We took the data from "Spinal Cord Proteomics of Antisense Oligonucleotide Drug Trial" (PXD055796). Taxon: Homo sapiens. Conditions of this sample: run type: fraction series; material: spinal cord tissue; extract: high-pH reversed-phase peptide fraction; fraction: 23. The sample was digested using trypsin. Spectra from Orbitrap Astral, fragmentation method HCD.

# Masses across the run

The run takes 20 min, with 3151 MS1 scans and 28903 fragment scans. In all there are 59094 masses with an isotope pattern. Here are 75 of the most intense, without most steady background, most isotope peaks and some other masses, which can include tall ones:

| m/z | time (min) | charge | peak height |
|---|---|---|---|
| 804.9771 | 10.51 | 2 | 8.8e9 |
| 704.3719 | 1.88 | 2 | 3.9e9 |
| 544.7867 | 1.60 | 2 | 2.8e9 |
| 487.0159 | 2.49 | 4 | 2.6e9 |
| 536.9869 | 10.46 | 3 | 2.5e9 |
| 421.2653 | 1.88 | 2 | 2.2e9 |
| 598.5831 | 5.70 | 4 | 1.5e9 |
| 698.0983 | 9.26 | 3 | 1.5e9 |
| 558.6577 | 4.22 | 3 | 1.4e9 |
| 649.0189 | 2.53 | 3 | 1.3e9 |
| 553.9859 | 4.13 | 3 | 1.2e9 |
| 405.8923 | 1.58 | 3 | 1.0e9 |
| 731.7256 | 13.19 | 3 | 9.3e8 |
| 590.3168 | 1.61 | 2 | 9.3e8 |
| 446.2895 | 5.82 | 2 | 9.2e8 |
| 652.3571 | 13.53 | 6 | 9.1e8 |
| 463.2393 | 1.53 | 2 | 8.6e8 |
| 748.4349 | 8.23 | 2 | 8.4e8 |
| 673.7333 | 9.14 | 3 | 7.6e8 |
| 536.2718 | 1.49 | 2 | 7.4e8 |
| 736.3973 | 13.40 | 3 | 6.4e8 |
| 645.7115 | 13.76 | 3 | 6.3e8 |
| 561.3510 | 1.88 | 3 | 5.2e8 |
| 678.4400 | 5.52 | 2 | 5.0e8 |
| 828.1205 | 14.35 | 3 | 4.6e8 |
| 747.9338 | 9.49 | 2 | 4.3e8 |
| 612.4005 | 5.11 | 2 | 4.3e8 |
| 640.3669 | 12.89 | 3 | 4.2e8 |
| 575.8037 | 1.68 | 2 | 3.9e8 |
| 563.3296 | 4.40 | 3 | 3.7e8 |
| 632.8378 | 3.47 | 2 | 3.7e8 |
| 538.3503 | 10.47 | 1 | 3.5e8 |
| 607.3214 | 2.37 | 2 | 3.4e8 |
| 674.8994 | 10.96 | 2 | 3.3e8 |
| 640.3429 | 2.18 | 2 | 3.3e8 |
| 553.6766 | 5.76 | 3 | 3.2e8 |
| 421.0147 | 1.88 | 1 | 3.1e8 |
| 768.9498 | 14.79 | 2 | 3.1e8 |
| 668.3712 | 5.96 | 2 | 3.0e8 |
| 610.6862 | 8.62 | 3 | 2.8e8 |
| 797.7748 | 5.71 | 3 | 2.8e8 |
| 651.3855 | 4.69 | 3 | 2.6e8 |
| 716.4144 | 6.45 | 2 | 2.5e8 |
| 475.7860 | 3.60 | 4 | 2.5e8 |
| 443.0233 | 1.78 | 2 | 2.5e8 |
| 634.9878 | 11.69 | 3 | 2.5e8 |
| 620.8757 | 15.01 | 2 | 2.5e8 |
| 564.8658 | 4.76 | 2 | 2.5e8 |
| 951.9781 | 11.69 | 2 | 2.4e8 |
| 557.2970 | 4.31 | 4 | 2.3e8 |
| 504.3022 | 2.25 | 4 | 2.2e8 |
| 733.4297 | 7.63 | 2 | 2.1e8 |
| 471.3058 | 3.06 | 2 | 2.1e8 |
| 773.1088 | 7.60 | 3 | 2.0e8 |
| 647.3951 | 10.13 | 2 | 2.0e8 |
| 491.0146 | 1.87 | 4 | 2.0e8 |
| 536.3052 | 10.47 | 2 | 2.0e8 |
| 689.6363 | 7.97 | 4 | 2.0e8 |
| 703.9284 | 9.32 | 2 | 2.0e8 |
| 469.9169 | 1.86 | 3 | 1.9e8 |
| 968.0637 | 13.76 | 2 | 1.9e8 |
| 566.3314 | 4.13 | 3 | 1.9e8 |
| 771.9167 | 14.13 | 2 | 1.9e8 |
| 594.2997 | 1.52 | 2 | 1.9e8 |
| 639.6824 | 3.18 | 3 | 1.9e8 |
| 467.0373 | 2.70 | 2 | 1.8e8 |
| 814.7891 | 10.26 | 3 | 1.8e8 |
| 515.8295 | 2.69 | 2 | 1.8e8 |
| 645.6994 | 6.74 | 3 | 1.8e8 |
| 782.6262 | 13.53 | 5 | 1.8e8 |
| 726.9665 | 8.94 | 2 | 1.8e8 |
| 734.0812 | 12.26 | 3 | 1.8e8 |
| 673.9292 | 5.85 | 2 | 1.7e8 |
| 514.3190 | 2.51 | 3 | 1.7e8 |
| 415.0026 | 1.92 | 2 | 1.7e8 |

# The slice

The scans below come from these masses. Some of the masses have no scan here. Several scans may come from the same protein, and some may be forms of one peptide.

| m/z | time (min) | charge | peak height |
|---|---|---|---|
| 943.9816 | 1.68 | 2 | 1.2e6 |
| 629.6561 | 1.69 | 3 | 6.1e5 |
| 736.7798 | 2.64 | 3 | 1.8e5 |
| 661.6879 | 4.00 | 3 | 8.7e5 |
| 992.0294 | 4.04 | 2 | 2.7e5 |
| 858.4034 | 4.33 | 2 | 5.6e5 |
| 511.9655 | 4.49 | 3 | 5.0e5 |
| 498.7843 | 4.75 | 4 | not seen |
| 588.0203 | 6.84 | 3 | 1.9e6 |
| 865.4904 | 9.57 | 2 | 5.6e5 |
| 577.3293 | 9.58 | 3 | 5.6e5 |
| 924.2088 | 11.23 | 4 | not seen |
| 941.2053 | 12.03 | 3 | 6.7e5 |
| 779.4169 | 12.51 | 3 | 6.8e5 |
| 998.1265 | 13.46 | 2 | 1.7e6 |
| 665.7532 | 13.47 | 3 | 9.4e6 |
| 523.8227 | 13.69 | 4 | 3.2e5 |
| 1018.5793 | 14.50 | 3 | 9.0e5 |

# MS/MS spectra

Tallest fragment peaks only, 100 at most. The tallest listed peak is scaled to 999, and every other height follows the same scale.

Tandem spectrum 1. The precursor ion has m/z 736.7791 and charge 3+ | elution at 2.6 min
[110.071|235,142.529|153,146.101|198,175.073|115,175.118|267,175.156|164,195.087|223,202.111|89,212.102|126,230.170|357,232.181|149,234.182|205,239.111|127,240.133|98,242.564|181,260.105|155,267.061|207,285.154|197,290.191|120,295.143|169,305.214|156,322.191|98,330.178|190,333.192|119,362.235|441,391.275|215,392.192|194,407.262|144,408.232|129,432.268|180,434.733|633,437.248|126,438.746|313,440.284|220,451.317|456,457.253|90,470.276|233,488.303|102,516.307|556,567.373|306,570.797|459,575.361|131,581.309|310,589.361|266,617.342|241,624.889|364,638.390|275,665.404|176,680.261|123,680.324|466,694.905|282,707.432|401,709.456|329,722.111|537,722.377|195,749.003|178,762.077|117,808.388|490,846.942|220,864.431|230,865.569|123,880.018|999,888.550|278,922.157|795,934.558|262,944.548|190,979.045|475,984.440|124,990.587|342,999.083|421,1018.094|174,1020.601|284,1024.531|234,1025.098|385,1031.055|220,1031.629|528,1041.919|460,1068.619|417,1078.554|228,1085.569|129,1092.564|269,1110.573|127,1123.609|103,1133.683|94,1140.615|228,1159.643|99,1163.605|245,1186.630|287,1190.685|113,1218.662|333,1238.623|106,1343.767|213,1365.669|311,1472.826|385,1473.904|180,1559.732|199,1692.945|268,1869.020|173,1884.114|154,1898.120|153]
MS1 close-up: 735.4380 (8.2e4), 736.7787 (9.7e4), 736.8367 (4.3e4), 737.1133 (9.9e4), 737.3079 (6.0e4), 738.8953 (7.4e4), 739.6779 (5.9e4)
Matched peaks:
290.19  y2^2+
305.21  cleaved tag
451.32  y1
516.31  y6^2+
589.36  b6^2+
694.91  b8^2+
707.43  y3
865.57  b2
880.02  y11-NH3^2+
934.56  y5
Proposed sequence: [+304.2071]-QK[+304.2071]PGGTPNLQQK[+304.2071] (prob. 0.99)
Protein: Inactive tyrosine-protein kinase PRAG1 (PRAG1, Q86YV5)

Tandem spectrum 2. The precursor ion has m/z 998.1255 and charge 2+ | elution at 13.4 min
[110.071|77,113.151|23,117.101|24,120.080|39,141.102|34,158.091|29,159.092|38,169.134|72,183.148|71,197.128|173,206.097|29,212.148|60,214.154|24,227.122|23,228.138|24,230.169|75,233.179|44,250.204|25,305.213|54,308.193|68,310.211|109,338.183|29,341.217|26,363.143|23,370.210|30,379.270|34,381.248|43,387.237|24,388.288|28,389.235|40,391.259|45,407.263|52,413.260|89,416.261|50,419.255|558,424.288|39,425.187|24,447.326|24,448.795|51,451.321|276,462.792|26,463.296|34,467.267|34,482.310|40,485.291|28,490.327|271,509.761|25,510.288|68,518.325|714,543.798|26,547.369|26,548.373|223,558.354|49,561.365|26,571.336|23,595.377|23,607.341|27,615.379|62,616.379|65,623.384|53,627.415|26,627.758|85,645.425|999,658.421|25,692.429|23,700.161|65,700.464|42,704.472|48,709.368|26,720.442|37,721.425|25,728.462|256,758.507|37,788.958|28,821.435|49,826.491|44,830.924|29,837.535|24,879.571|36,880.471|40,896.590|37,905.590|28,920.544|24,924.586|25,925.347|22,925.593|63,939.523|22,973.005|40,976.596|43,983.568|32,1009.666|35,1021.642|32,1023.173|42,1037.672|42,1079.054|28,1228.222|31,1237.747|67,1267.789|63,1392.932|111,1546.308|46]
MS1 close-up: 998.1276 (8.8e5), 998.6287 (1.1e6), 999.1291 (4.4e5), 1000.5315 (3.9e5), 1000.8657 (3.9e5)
Matched peaks:
169.13  int VP-CO
197.13  int VP
305.21  cleaved tag
310.21  int VPL
381.25  int PVIA
391.26  a1
407.26  int VPLP
419.26  b1
451.32  y1
490.33  a2
510.29  int PVIAE
518.33  b2
548.37  y2
615.38  b3
627.42  y3-H2O
645.43  y3
700.46  a4
728.46  b4
758.51  y4
896.59  a6
924.59  b6
1009.67  a7
1037.67  b7
1237.75  b9
1267.79  y9
Proposed sequence: [+304.2071]-NVPLPVIAELPPK[+304.2071] (prob. 0.99)
Protein: Immunoglobulin heavy constant mu (IGHM, P01871) (or a close relative)

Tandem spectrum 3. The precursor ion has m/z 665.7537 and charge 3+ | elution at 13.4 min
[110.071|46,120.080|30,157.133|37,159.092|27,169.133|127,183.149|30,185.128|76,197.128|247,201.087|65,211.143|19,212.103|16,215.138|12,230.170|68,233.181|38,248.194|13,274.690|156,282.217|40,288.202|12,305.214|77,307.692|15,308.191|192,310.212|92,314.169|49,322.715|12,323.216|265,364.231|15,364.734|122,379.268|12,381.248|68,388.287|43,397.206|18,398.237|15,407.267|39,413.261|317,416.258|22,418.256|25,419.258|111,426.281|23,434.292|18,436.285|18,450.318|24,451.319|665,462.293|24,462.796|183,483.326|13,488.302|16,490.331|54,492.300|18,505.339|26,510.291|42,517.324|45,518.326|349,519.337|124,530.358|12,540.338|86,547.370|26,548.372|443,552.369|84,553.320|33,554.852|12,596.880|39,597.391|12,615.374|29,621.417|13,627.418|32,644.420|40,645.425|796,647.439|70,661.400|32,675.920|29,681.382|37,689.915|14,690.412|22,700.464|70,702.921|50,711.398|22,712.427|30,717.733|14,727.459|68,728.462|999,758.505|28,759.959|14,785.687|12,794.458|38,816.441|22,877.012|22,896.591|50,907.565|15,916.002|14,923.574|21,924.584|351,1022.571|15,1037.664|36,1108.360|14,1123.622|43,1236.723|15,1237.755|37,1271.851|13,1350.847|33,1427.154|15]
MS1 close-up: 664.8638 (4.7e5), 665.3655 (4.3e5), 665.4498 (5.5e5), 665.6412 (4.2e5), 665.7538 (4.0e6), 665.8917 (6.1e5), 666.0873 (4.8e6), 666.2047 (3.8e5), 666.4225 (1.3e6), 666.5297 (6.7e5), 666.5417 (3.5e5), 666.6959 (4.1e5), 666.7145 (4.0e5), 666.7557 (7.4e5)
The same neutral mass as scan 2, in a different charge state and at about the same time. Shared peaks include that scan's b4, b6, b7, b9, y1, y2, y3 and y4.
Matched peaks:
157.13  int IA-CO
169.13  int VP-CO
183.15  int PL-CO
185.13  int IA
197.13  int VP
201.09  int AE
211.14  int PL
274.69  y2^2+
305.21  cleaved tag
310.21  int VPL
314.17  int IAE
323.22  y3^2+
381.25  int PVIA
407.27  int VPLP
419.26  b1
434.29  y1-NH3
451.32  y1
490.33  a2
510.29  int PVIAE
518.33  b2
530.36  y2-H2O
548.37  y2
615.37  b3
627.42  y3-H2O
645.43  y3
700.46  a4
728.46  b4
758.51  y4
896.59  a6
907.57  b6-NH3
924.58  b6
1037.66  b7
1237.76  b9
Proposed sequence: [+304.2071]-NVPLPVIAELPPK[+304.2071] (prob. 0.99)
Protein: Immunoglobulin heavy constant mu (IGHM, P01871) (or a close relative)

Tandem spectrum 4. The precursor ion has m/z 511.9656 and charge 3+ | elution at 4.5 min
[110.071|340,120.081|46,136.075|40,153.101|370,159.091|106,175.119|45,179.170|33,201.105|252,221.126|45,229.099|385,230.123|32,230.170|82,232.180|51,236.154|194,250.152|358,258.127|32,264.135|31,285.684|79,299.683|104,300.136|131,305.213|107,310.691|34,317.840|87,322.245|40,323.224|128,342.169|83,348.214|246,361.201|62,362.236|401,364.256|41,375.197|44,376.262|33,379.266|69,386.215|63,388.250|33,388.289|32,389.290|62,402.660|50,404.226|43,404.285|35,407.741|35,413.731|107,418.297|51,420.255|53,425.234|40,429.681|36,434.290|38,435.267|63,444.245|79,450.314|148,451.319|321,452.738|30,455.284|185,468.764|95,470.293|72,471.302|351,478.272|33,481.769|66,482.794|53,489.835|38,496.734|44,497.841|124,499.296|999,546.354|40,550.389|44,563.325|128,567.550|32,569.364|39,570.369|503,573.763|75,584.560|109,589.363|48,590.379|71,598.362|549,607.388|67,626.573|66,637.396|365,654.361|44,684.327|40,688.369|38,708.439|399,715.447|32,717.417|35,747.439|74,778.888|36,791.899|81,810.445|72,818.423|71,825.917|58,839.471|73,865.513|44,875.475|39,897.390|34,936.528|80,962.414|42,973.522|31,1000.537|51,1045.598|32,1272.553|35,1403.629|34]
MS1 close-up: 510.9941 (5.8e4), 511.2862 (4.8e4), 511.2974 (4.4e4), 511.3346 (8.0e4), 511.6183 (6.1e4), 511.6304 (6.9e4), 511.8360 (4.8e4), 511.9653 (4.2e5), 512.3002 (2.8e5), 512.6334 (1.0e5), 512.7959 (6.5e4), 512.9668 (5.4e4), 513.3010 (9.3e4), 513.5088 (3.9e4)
Matched peaks:
110.07  immonium H
159.09  immonium W
201.11  int PM-CO
229.10  int PM
250.15  b2^2+
299.68  b3^2+
300.14  int PMA
305.21  cleaved tag
310.69  y2-NH3^2+
348.21  b4^2+
362.24  b1
413.73  b5^2+
434.29  y1-NH3
451.32  y1
468.76  y5^2+
471.30  a2
499.30  b2
570.37  a3
598.36  b3
637.40  y2
708.44  y3
839.47  y4
936.53  y5
Proposed sequence: [+304.2071]-GHVPMAWK[+304.2071] (prob. 0.99)
Protein: Non-receptor tyrosine-protein kinase TYK2 (TYK2, P29597)

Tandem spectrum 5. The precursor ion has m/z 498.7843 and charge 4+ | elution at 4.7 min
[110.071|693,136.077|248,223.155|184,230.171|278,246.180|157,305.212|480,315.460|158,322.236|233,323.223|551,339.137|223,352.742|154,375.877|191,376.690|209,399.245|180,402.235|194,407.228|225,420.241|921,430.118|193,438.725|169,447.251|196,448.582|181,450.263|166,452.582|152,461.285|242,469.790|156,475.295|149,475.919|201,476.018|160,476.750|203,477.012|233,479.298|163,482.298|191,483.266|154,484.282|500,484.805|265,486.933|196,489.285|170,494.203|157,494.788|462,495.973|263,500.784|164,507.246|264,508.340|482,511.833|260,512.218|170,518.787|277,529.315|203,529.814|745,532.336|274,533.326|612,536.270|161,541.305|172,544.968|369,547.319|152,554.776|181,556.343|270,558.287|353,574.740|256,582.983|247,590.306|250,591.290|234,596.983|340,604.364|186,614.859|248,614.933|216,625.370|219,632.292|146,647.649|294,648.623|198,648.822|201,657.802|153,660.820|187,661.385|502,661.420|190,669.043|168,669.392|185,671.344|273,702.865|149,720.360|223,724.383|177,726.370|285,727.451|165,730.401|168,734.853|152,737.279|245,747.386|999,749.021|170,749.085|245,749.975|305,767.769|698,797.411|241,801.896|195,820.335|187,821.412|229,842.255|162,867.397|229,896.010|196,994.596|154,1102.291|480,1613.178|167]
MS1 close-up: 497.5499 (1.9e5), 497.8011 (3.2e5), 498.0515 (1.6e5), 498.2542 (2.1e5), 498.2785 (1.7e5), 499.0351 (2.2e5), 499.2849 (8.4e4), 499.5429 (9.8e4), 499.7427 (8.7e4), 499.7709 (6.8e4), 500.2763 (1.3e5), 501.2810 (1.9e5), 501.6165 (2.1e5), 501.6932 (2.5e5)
Matched peaks:
110.07  immonium H
305.21  cleaved tag
420.24  b1
461.29  y6^2+
529.81  y7^2+
533.33  b2
604.36  b3
661.39  b4
730.40  y11^2+
821.41  b5
Proposed sequence: [+304.2071]-DLAGC[+57.0215]IHGLSNVK[+304.2071] (prob. 0.99)
Protein: Isocitrate dehydrogenase [NADP], mitochondrial (IDH2, P48735)

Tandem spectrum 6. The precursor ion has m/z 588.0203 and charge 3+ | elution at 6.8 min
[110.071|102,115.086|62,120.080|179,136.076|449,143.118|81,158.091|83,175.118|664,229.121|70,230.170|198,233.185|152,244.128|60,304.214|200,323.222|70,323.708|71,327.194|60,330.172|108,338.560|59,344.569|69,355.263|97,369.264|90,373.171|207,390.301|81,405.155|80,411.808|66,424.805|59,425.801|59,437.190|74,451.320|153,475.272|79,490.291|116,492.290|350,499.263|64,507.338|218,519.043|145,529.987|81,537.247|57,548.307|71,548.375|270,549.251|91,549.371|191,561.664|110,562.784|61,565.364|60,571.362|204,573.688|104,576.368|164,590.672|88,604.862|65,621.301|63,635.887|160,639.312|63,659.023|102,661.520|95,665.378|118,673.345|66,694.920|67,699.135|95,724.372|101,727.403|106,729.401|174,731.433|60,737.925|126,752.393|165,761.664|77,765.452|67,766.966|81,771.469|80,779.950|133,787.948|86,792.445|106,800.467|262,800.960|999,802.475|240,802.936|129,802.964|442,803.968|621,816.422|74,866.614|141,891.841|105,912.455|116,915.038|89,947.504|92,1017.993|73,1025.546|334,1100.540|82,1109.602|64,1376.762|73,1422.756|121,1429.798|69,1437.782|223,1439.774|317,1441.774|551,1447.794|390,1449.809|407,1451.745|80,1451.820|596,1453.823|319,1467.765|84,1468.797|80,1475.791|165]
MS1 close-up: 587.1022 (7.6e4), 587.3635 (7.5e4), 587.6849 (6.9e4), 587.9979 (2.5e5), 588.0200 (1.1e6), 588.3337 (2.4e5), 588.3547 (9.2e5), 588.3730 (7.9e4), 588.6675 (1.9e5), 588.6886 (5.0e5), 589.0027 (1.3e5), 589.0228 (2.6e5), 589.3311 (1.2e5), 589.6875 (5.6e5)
Matched peaks:
120.08  immonium F
136.08  immonium Y
158.09  y1-NH3
175.12  y1
369.26  b1^2+
425.80  b2^2+
475.27  y4-NH3
492.29  y4
507.34  b3^2+
571.36  b4^2+
635.89  b5^2+
737.93  b7^2+
912.46  y7
1025.55  y8
Proposed sequence: [+304.2071]-K[+304.2071]LYQEFGIR (prob. 0.99)
Protein: Mitochondrial carnitine/acylcarnitine carrier protein (SLC25A20, O43772)

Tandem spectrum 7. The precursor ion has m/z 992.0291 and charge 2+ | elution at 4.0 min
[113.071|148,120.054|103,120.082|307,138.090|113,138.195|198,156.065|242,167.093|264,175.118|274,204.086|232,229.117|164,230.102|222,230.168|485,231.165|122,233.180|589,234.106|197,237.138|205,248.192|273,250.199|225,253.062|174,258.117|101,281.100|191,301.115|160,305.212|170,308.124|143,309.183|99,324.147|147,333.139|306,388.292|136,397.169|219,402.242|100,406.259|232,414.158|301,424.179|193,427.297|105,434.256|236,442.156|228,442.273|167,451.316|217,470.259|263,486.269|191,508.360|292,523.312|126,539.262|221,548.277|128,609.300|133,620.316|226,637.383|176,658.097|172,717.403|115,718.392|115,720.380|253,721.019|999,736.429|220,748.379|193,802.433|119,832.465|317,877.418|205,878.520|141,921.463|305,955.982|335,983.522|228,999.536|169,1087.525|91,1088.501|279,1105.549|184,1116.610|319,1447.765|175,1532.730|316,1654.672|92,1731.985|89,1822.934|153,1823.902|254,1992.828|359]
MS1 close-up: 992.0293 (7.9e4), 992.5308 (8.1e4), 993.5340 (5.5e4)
Matched peaks:
305.21  cleaved tag
406.26  a1
434.26  b1
451.32  y1
620.32  b3
637.38  y3
720.38  a4
748.38  b4
877.42  b5
878.52  y5
983.52  parent-NH3^2+
1087.53  b7-H2O
1088.50  b7-NH3
1532.73  b11
Proposed sequence: [+304.2071]-EDAQEVELQEGK[+304.2071] (prob. 0.99)
Protein: A-kinase anchor protein 12 (AKAP12, Q02952)

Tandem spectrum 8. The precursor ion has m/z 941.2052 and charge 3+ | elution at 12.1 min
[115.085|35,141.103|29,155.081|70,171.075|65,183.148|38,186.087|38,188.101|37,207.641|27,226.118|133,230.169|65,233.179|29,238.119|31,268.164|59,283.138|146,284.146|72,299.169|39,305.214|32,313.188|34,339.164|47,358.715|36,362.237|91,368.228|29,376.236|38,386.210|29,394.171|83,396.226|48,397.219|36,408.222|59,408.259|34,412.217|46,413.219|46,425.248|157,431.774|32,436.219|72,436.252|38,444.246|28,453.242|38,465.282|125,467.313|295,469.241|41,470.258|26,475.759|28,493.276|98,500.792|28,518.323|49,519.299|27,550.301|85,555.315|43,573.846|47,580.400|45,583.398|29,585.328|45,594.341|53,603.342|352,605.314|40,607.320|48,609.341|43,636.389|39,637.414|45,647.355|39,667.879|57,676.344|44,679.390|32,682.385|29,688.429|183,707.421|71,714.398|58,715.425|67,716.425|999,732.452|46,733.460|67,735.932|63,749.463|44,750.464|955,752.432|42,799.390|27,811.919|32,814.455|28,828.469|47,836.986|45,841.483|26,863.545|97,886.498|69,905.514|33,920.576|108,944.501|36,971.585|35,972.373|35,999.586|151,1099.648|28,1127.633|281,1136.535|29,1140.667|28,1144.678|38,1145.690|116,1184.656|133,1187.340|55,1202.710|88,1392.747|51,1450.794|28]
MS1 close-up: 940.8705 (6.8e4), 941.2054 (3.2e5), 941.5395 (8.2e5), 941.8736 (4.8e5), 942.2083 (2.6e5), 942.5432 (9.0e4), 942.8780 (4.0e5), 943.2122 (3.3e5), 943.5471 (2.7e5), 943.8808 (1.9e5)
Matched peaks: nothing assigned
Proposed sequence: not identified

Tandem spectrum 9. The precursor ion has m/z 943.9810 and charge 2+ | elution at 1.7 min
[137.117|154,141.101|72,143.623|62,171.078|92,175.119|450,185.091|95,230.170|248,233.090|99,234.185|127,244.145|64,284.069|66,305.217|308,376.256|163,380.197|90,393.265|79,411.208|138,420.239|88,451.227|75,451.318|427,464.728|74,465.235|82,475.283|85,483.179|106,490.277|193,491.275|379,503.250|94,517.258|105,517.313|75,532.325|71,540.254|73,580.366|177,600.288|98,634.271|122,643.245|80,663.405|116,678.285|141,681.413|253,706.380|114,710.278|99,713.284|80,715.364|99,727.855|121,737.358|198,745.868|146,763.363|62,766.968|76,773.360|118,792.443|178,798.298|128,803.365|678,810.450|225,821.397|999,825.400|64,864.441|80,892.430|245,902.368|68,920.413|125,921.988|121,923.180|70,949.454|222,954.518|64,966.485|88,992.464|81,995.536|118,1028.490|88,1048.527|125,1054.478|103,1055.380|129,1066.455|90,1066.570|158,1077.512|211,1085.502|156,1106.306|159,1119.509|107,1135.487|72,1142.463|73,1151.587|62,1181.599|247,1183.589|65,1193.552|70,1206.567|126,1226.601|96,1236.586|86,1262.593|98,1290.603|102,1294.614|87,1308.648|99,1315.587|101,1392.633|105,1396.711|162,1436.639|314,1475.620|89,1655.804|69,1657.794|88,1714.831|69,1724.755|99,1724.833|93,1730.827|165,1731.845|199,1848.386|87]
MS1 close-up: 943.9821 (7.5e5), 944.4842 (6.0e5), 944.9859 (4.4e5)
Matched peaks:
305.22  cleaved tag
376.26  b1
451.32  y1
491.28  b2
580.37  y2
663.41  y3-H2O
681.41  y3
706.38  b4
792.44  y4-H2O
810.45  y4
821.40  b5
864.44  a6
892.43  b6
949.45  b7
995.54  y6
1066.57  y7
1077.51  b8
1181.60  y8
1206.57  b9
1396.71  y10
1436.64  b11
Proposed sequence: [+304.2071]-ADSQDAGQETEK[+304.2071] (prob. 0.99)
Protein: A-kinase anchor protein 12 (AKAP12, Q02952)

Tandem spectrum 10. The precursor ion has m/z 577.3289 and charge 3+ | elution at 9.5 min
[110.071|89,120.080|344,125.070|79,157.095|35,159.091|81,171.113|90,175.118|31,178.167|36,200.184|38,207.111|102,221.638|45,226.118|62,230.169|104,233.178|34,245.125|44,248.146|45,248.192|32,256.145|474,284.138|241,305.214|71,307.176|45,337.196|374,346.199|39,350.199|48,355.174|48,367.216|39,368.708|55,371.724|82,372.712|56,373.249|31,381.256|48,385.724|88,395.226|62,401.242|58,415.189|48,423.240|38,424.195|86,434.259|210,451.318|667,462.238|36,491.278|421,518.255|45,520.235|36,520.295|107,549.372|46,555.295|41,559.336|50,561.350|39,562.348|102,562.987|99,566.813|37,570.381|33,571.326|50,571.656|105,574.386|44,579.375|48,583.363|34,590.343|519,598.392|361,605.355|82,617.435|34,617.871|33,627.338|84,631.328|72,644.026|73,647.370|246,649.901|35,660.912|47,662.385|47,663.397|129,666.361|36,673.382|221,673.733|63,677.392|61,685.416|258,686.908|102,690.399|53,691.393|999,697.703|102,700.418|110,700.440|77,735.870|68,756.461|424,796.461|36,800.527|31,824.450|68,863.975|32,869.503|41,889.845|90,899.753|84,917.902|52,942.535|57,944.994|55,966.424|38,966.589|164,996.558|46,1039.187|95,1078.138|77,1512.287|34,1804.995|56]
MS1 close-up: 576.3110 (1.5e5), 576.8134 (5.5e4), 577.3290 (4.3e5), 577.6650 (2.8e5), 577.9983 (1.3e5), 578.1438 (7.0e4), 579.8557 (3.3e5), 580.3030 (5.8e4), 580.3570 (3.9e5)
Matched peaks:
120.08  immonium F
157.10  int GV
159.09  immonium W
256.15  int PW-CO
284.14  int PW
305.21  cleaved tag
355.17  int PWA
434.26  b1
451.32  y1
491.28  b2
520.30  y6^2+
562.35  a3
571.33  parent-H2O^3+
571.66  parent-NH3^3+
590.34  b3
598.39  y2
663.40  a4
673.38  b4-H2O
685.42  y3
691.39  b4
756.46  y4
942.54  y5
Proposed sequence: [+304.2071]-EGVTPWASFK[+304.2071] (prob. 0.99)
Protein: A-kinase anchor protein 12 (AKAP12, Q02952)

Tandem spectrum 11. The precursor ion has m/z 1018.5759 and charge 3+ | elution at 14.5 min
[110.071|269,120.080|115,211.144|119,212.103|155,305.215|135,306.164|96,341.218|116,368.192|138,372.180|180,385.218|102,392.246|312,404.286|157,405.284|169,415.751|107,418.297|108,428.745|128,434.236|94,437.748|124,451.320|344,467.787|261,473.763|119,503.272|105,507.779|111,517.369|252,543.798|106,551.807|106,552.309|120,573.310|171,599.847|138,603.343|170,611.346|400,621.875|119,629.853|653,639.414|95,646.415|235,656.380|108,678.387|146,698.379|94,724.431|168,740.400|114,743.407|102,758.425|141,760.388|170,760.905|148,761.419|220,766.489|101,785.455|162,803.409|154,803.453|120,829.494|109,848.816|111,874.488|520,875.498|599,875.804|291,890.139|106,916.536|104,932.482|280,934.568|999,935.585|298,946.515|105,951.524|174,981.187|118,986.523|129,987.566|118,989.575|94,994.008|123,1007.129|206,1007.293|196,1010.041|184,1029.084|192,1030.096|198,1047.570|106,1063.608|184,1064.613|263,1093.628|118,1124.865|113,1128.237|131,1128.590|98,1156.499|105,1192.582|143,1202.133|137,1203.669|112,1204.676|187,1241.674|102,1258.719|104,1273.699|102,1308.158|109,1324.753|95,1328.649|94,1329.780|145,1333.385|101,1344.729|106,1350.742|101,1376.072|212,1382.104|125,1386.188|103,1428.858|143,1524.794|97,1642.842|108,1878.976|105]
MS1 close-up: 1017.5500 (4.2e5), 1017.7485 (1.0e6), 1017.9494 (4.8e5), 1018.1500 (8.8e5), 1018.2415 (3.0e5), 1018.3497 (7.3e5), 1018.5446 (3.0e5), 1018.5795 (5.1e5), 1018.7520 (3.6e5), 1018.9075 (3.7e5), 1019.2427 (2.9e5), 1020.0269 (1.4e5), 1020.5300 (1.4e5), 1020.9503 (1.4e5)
Matched peaks:
120.08  immonium F
305.22  cleaved tag
341.22  int ILGG
385.22  int IRN[+0.9840]
392.25  b1
451.32  y1
467.79  y5^2+
573.31  b8^2+
603.34  b3
611.35  y2
629.85  b9^2+
724.43  y3
743.41  b12^2+
761.42  b5
803.45  y11-H2O^2+
874.49  b6
875.50  b6 iso1
934.57  y5
1063.61  y6
1064.61  y6 iso1
1128.59  b8-NH3
1241.67  b9-NH3
1258.72  b9
1273.70  y20-NH3^2+
Proposed sequence: [+304.2071]-SPNGTIRN[+0.9840]ILGGTVFREPIIC[+57.0215]K[+304.2071] with an M+2 precursor (prob. 0.80)
Protein: Isocitrate dehydrogenase [NADP], mitochondrial (IDH2, P48735), if the peptide is right

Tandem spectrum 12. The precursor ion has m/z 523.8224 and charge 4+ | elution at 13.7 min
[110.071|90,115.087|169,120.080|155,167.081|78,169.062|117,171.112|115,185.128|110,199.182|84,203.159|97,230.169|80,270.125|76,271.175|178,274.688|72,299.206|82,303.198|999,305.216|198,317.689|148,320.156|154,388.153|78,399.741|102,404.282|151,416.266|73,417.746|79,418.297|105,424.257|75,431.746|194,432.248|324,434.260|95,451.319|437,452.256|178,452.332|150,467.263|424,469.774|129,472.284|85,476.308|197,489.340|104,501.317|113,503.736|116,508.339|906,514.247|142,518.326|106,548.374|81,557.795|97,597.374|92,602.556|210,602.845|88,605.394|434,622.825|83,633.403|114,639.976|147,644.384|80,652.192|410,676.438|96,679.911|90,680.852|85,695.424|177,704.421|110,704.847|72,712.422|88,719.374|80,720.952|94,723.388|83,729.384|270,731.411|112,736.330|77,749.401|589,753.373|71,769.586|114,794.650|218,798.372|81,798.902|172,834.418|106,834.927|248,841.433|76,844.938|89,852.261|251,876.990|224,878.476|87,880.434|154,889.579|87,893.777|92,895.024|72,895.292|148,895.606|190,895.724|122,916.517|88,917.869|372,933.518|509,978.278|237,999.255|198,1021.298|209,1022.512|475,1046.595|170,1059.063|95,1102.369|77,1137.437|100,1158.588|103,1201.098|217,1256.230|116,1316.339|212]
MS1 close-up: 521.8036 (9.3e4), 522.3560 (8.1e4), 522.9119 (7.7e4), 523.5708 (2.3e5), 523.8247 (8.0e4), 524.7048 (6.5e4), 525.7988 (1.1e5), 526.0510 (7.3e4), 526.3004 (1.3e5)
Matched peaks:
303.20  y3^2+
305.22  cleaved tag
434.26  b1
451.32  y1
508.34  y2
605.39  y3
676.44  y4
749.40  b4
933.52  b6
1046.60  b7
Proposed sequence: [+304.2071]-ELSDIALRIVAPGK[+304.2071] with an M+2 precursor (prob. 0.90)
Protein: Fructose-bisphosphate aldolase C (ALDOC, P09972)

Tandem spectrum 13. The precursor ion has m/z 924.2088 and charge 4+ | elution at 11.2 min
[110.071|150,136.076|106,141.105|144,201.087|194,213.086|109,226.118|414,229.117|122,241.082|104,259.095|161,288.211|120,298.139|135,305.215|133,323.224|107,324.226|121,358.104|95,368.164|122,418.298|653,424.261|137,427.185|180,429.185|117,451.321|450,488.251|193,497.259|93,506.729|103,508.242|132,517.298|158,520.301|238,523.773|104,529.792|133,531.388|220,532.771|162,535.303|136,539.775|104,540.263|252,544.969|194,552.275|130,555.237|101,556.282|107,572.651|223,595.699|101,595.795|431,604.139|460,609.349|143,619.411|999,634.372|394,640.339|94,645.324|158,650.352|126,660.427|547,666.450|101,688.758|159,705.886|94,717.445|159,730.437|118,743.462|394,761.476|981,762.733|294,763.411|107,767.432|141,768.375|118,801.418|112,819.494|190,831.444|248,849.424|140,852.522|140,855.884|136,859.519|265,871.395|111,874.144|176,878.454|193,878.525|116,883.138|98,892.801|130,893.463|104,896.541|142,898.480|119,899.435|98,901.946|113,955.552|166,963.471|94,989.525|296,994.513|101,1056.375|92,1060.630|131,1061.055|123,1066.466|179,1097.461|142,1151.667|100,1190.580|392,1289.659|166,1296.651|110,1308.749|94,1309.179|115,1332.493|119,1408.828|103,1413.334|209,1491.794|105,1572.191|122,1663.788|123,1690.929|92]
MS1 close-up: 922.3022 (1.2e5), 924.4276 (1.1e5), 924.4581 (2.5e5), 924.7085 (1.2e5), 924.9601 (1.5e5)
Matched peaks:
305.22  cleaved tag
451.32  y1
517.30  b2-H2O
529.79  y7-H2O^2+
535.30  b2
619.41  y3
634.37  b3
730.44  y4-H2O
763.41  b4
819.49  y5
1190.58  b9-H2O
1289.66  b10-H2O
Proposed sequence: [+304.2071]-TEVEETAGSVPAEELVEMDAEPQEAEPAK[+304.2071] (prob. 0.60)
Protein: A-kinase anchor protein 12 (AKAP12, Q02952), if the peptide is right

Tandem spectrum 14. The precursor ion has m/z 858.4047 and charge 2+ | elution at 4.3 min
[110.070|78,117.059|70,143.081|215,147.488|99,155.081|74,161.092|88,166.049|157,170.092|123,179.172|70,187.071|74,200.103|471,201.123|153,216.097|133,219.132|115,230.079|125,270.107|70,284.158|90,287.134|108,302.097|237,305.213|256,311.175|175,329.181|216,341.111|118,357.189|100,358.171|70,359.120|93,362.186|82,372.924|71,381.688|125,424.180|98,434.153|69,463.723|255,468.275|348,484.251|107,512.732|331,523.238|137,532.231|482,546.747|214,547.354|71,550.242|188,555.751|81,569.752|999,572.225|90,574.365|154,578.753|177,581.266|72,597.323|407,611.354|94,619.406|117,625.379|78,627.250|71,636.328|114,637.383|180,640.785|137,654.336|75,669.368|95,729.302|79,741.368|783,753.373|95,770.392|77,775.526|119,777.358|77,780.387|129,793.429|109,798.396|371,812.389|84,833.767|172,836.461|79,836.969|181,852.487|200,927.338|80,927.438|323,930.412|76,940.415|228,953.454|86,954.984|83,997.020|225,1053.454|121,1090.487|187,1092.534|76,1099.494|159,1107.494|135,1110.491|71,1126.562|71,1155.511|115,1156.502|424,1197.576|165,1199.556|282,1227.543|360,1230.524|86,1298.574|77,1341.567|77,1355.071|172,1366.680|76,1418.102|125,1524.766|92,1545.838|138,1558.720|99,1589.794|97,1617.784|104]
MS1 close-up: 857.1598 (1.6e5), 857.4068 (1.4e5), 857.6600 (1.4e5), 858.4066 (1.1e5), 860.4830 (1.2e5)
Matched peaks:
200.10  int GAA
201.12  y2-H2O
219.13  y2
287.13  int AQS
302.10  int GED
305.21  cleaved tag
329.18  y3-H2O
358.17  int AAQS
359.12  int GEDG
468.28  b1
597.32  b2
636.33  b3-H2O
654.34  b3
741.37  b4
770.39  a5
780.39  b5-H2O
798.40  b5
927.44  b6
1099.49  b8
1156.50  b9
1227.54  b10
1230.52  y14-H2O
1298.57  b11
Proposed sequence: [+304.2071]-YEGSGEDGGAAAQSL (prob. 0.99)
Protein: Fructose-bisphosphate aldolase C (ALDOC, P09972)

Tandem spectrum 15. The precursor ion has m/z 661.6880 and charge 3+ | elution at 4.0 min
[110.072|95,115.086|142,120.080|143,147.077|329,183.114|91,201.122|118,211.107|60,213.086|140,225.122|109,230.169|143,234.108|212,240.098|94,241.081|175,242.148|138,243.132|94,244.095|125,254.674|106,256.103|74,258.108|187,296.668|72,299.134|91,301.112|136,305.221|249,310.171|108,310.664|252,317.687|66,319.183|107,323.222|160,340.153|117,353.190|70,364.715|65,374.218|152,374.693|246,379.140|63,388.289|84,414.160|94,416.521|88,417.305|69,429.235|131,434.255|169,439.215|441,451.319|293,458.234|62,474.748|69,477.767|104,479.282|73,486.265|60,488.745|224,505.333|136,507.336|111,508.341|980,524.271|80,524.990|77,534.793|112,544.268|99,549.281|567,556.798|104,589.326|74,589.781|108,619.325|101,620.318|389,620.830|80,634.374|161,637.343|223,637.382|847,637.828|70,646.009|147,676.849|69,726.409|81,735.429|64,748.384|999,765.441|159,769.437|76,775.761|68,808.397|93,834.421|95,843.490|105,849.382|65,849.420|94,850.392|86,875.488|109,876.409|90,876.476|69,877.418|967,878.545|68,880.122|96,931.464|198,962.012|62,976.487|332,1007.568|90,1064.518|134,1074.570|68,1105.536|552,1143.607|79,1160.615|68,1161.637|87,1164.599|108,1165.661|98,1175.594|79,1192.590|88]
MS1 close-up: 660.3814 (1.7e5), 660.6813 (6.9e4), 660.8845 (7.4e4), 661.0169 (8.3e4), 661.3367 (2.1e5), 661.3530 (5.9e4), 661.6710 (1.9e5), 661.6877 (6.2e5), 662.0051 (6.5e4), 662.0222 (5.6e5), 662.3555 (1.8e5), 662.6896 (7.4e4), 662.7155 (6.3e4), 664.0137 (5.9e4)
Same neutral mass as scan 7, at another charge and at about the same time. Recurring here: that scan's b1, b3, b4, b5, y1 and y3.
Matched peaks:
225.12  int EL-H2O
240.10  int QE-H2O
242.15  int LQ
243.13  int EL
254.67  y2^2+
258.11  int QE
374.22  y4-H2O^2+
434.26  b1
451.32  y1
508.34  y2
549.28  b2
620.32  b3
637.38  y3
748.38  b4
765.44  y4
849.42  a5
877.42  b5
976.49  b6
1007.57  y6
1105.54  b7
Proposed sequence: [+304.2071]-EDAQEVELQEGK[+304.2071] (prob. 0.99)
Protein: A-kinase anchor protein 12 (AKAP12, Q02952)

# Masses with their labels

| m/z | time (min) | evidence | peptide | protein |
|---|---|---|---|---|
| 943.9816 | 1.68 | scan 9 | [+304.2071]-ADSQDAGQETEK[+304.2071] | AKAP12 |
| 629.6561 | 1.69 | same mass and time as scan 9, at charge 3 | [+304.2071]-ADSQDAGQETEK[+304.2071] | AKAP12 |
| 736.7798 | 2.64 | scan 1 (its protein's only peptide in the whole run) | [+304.2071]-QK[+304.2071]PGGTPNLQQK[+304.2071] | PRAG1 (rests on one peptide) |
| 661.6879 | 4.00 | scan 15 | [+304.2071]-EDAQEVELQEGK[+304.2071] | AKAP12 |
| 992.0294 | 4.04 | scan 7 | [+304.2071]-EDAQEVELQEGK[+304.2071] | AKAP12 |
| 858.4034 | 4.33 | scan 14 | [+304.2071]-YEGSGEDGGAAAQSL | ALDOC |
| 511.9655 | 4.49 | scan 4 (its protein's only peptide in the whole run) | [+304.2071]-GHVPMAWK[+304.2071] | TYK2 (rests on one peptide) |
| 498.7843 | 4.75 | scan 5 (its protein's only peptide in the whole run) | [+304.2071]-DLAGC[+57.0215]IHGLSNVK[+304.2071] | IDH2 (rests on one peptide) |
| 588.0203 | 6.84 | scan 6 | [+304.2071]-K[+304.2071]LYQEFGIR | SLC25A20 |
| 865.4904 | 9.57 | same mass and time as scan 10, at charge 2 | [+304.2071]-EGVTPWASFK[+304.2071] | AKAP12 |
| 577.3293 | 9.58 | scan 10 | [+304.2071]-EGVTPWASFK[+304.2071] | AKAP12 |
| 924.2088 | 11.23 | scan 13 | [+304.2071]-TEVEETAGSVPAEELVEMDAEPQEAEPAK[+304.2071] (uncertain) | AKAP12, if the peptide is right |
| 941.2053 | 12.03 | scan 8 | unknown | - |
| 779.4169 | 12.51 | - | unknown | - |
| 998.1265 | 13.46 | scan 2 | [+304.2071]-NVPLPVIAELPPK[+304.2071] | IGHM (or a close relative) |
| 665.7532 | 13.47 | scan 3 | [+304.2071]-NVPLPVIAELPPK[+304.2071] | IGHM (or a close relative) |
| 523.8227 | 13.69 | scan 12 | [+304.2071]-ELSDIALRIVAPGK[+304.2071] with an M+2 precursor | ALDOC |
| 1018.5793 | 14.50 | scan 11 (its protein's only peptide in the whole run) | [+304.2071]-SPNGTIRN[+0.9840]ILGGTVFREPIIC[+57.0215]K[+304.2071] with an M+2 precursor (uncertain) | IDH2, if the peptide is right (rests on one peptide) |

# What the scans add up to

- Scans 7, 9, 10 and 15: 3 peptides of A-kinase anchor protein 12 (AKAP12, Q02952). These scans cover residues 605-614, 1585-1596 and 1739-1750 of its 1782 residues. Scan 13 may belong here too.
- Scans 12 and 14: 2 peptides of Fructose-bisphosphate aldolase C (ALDOC, P09972). These scans cover residues 15-28 and 343-357 of its 364 residues.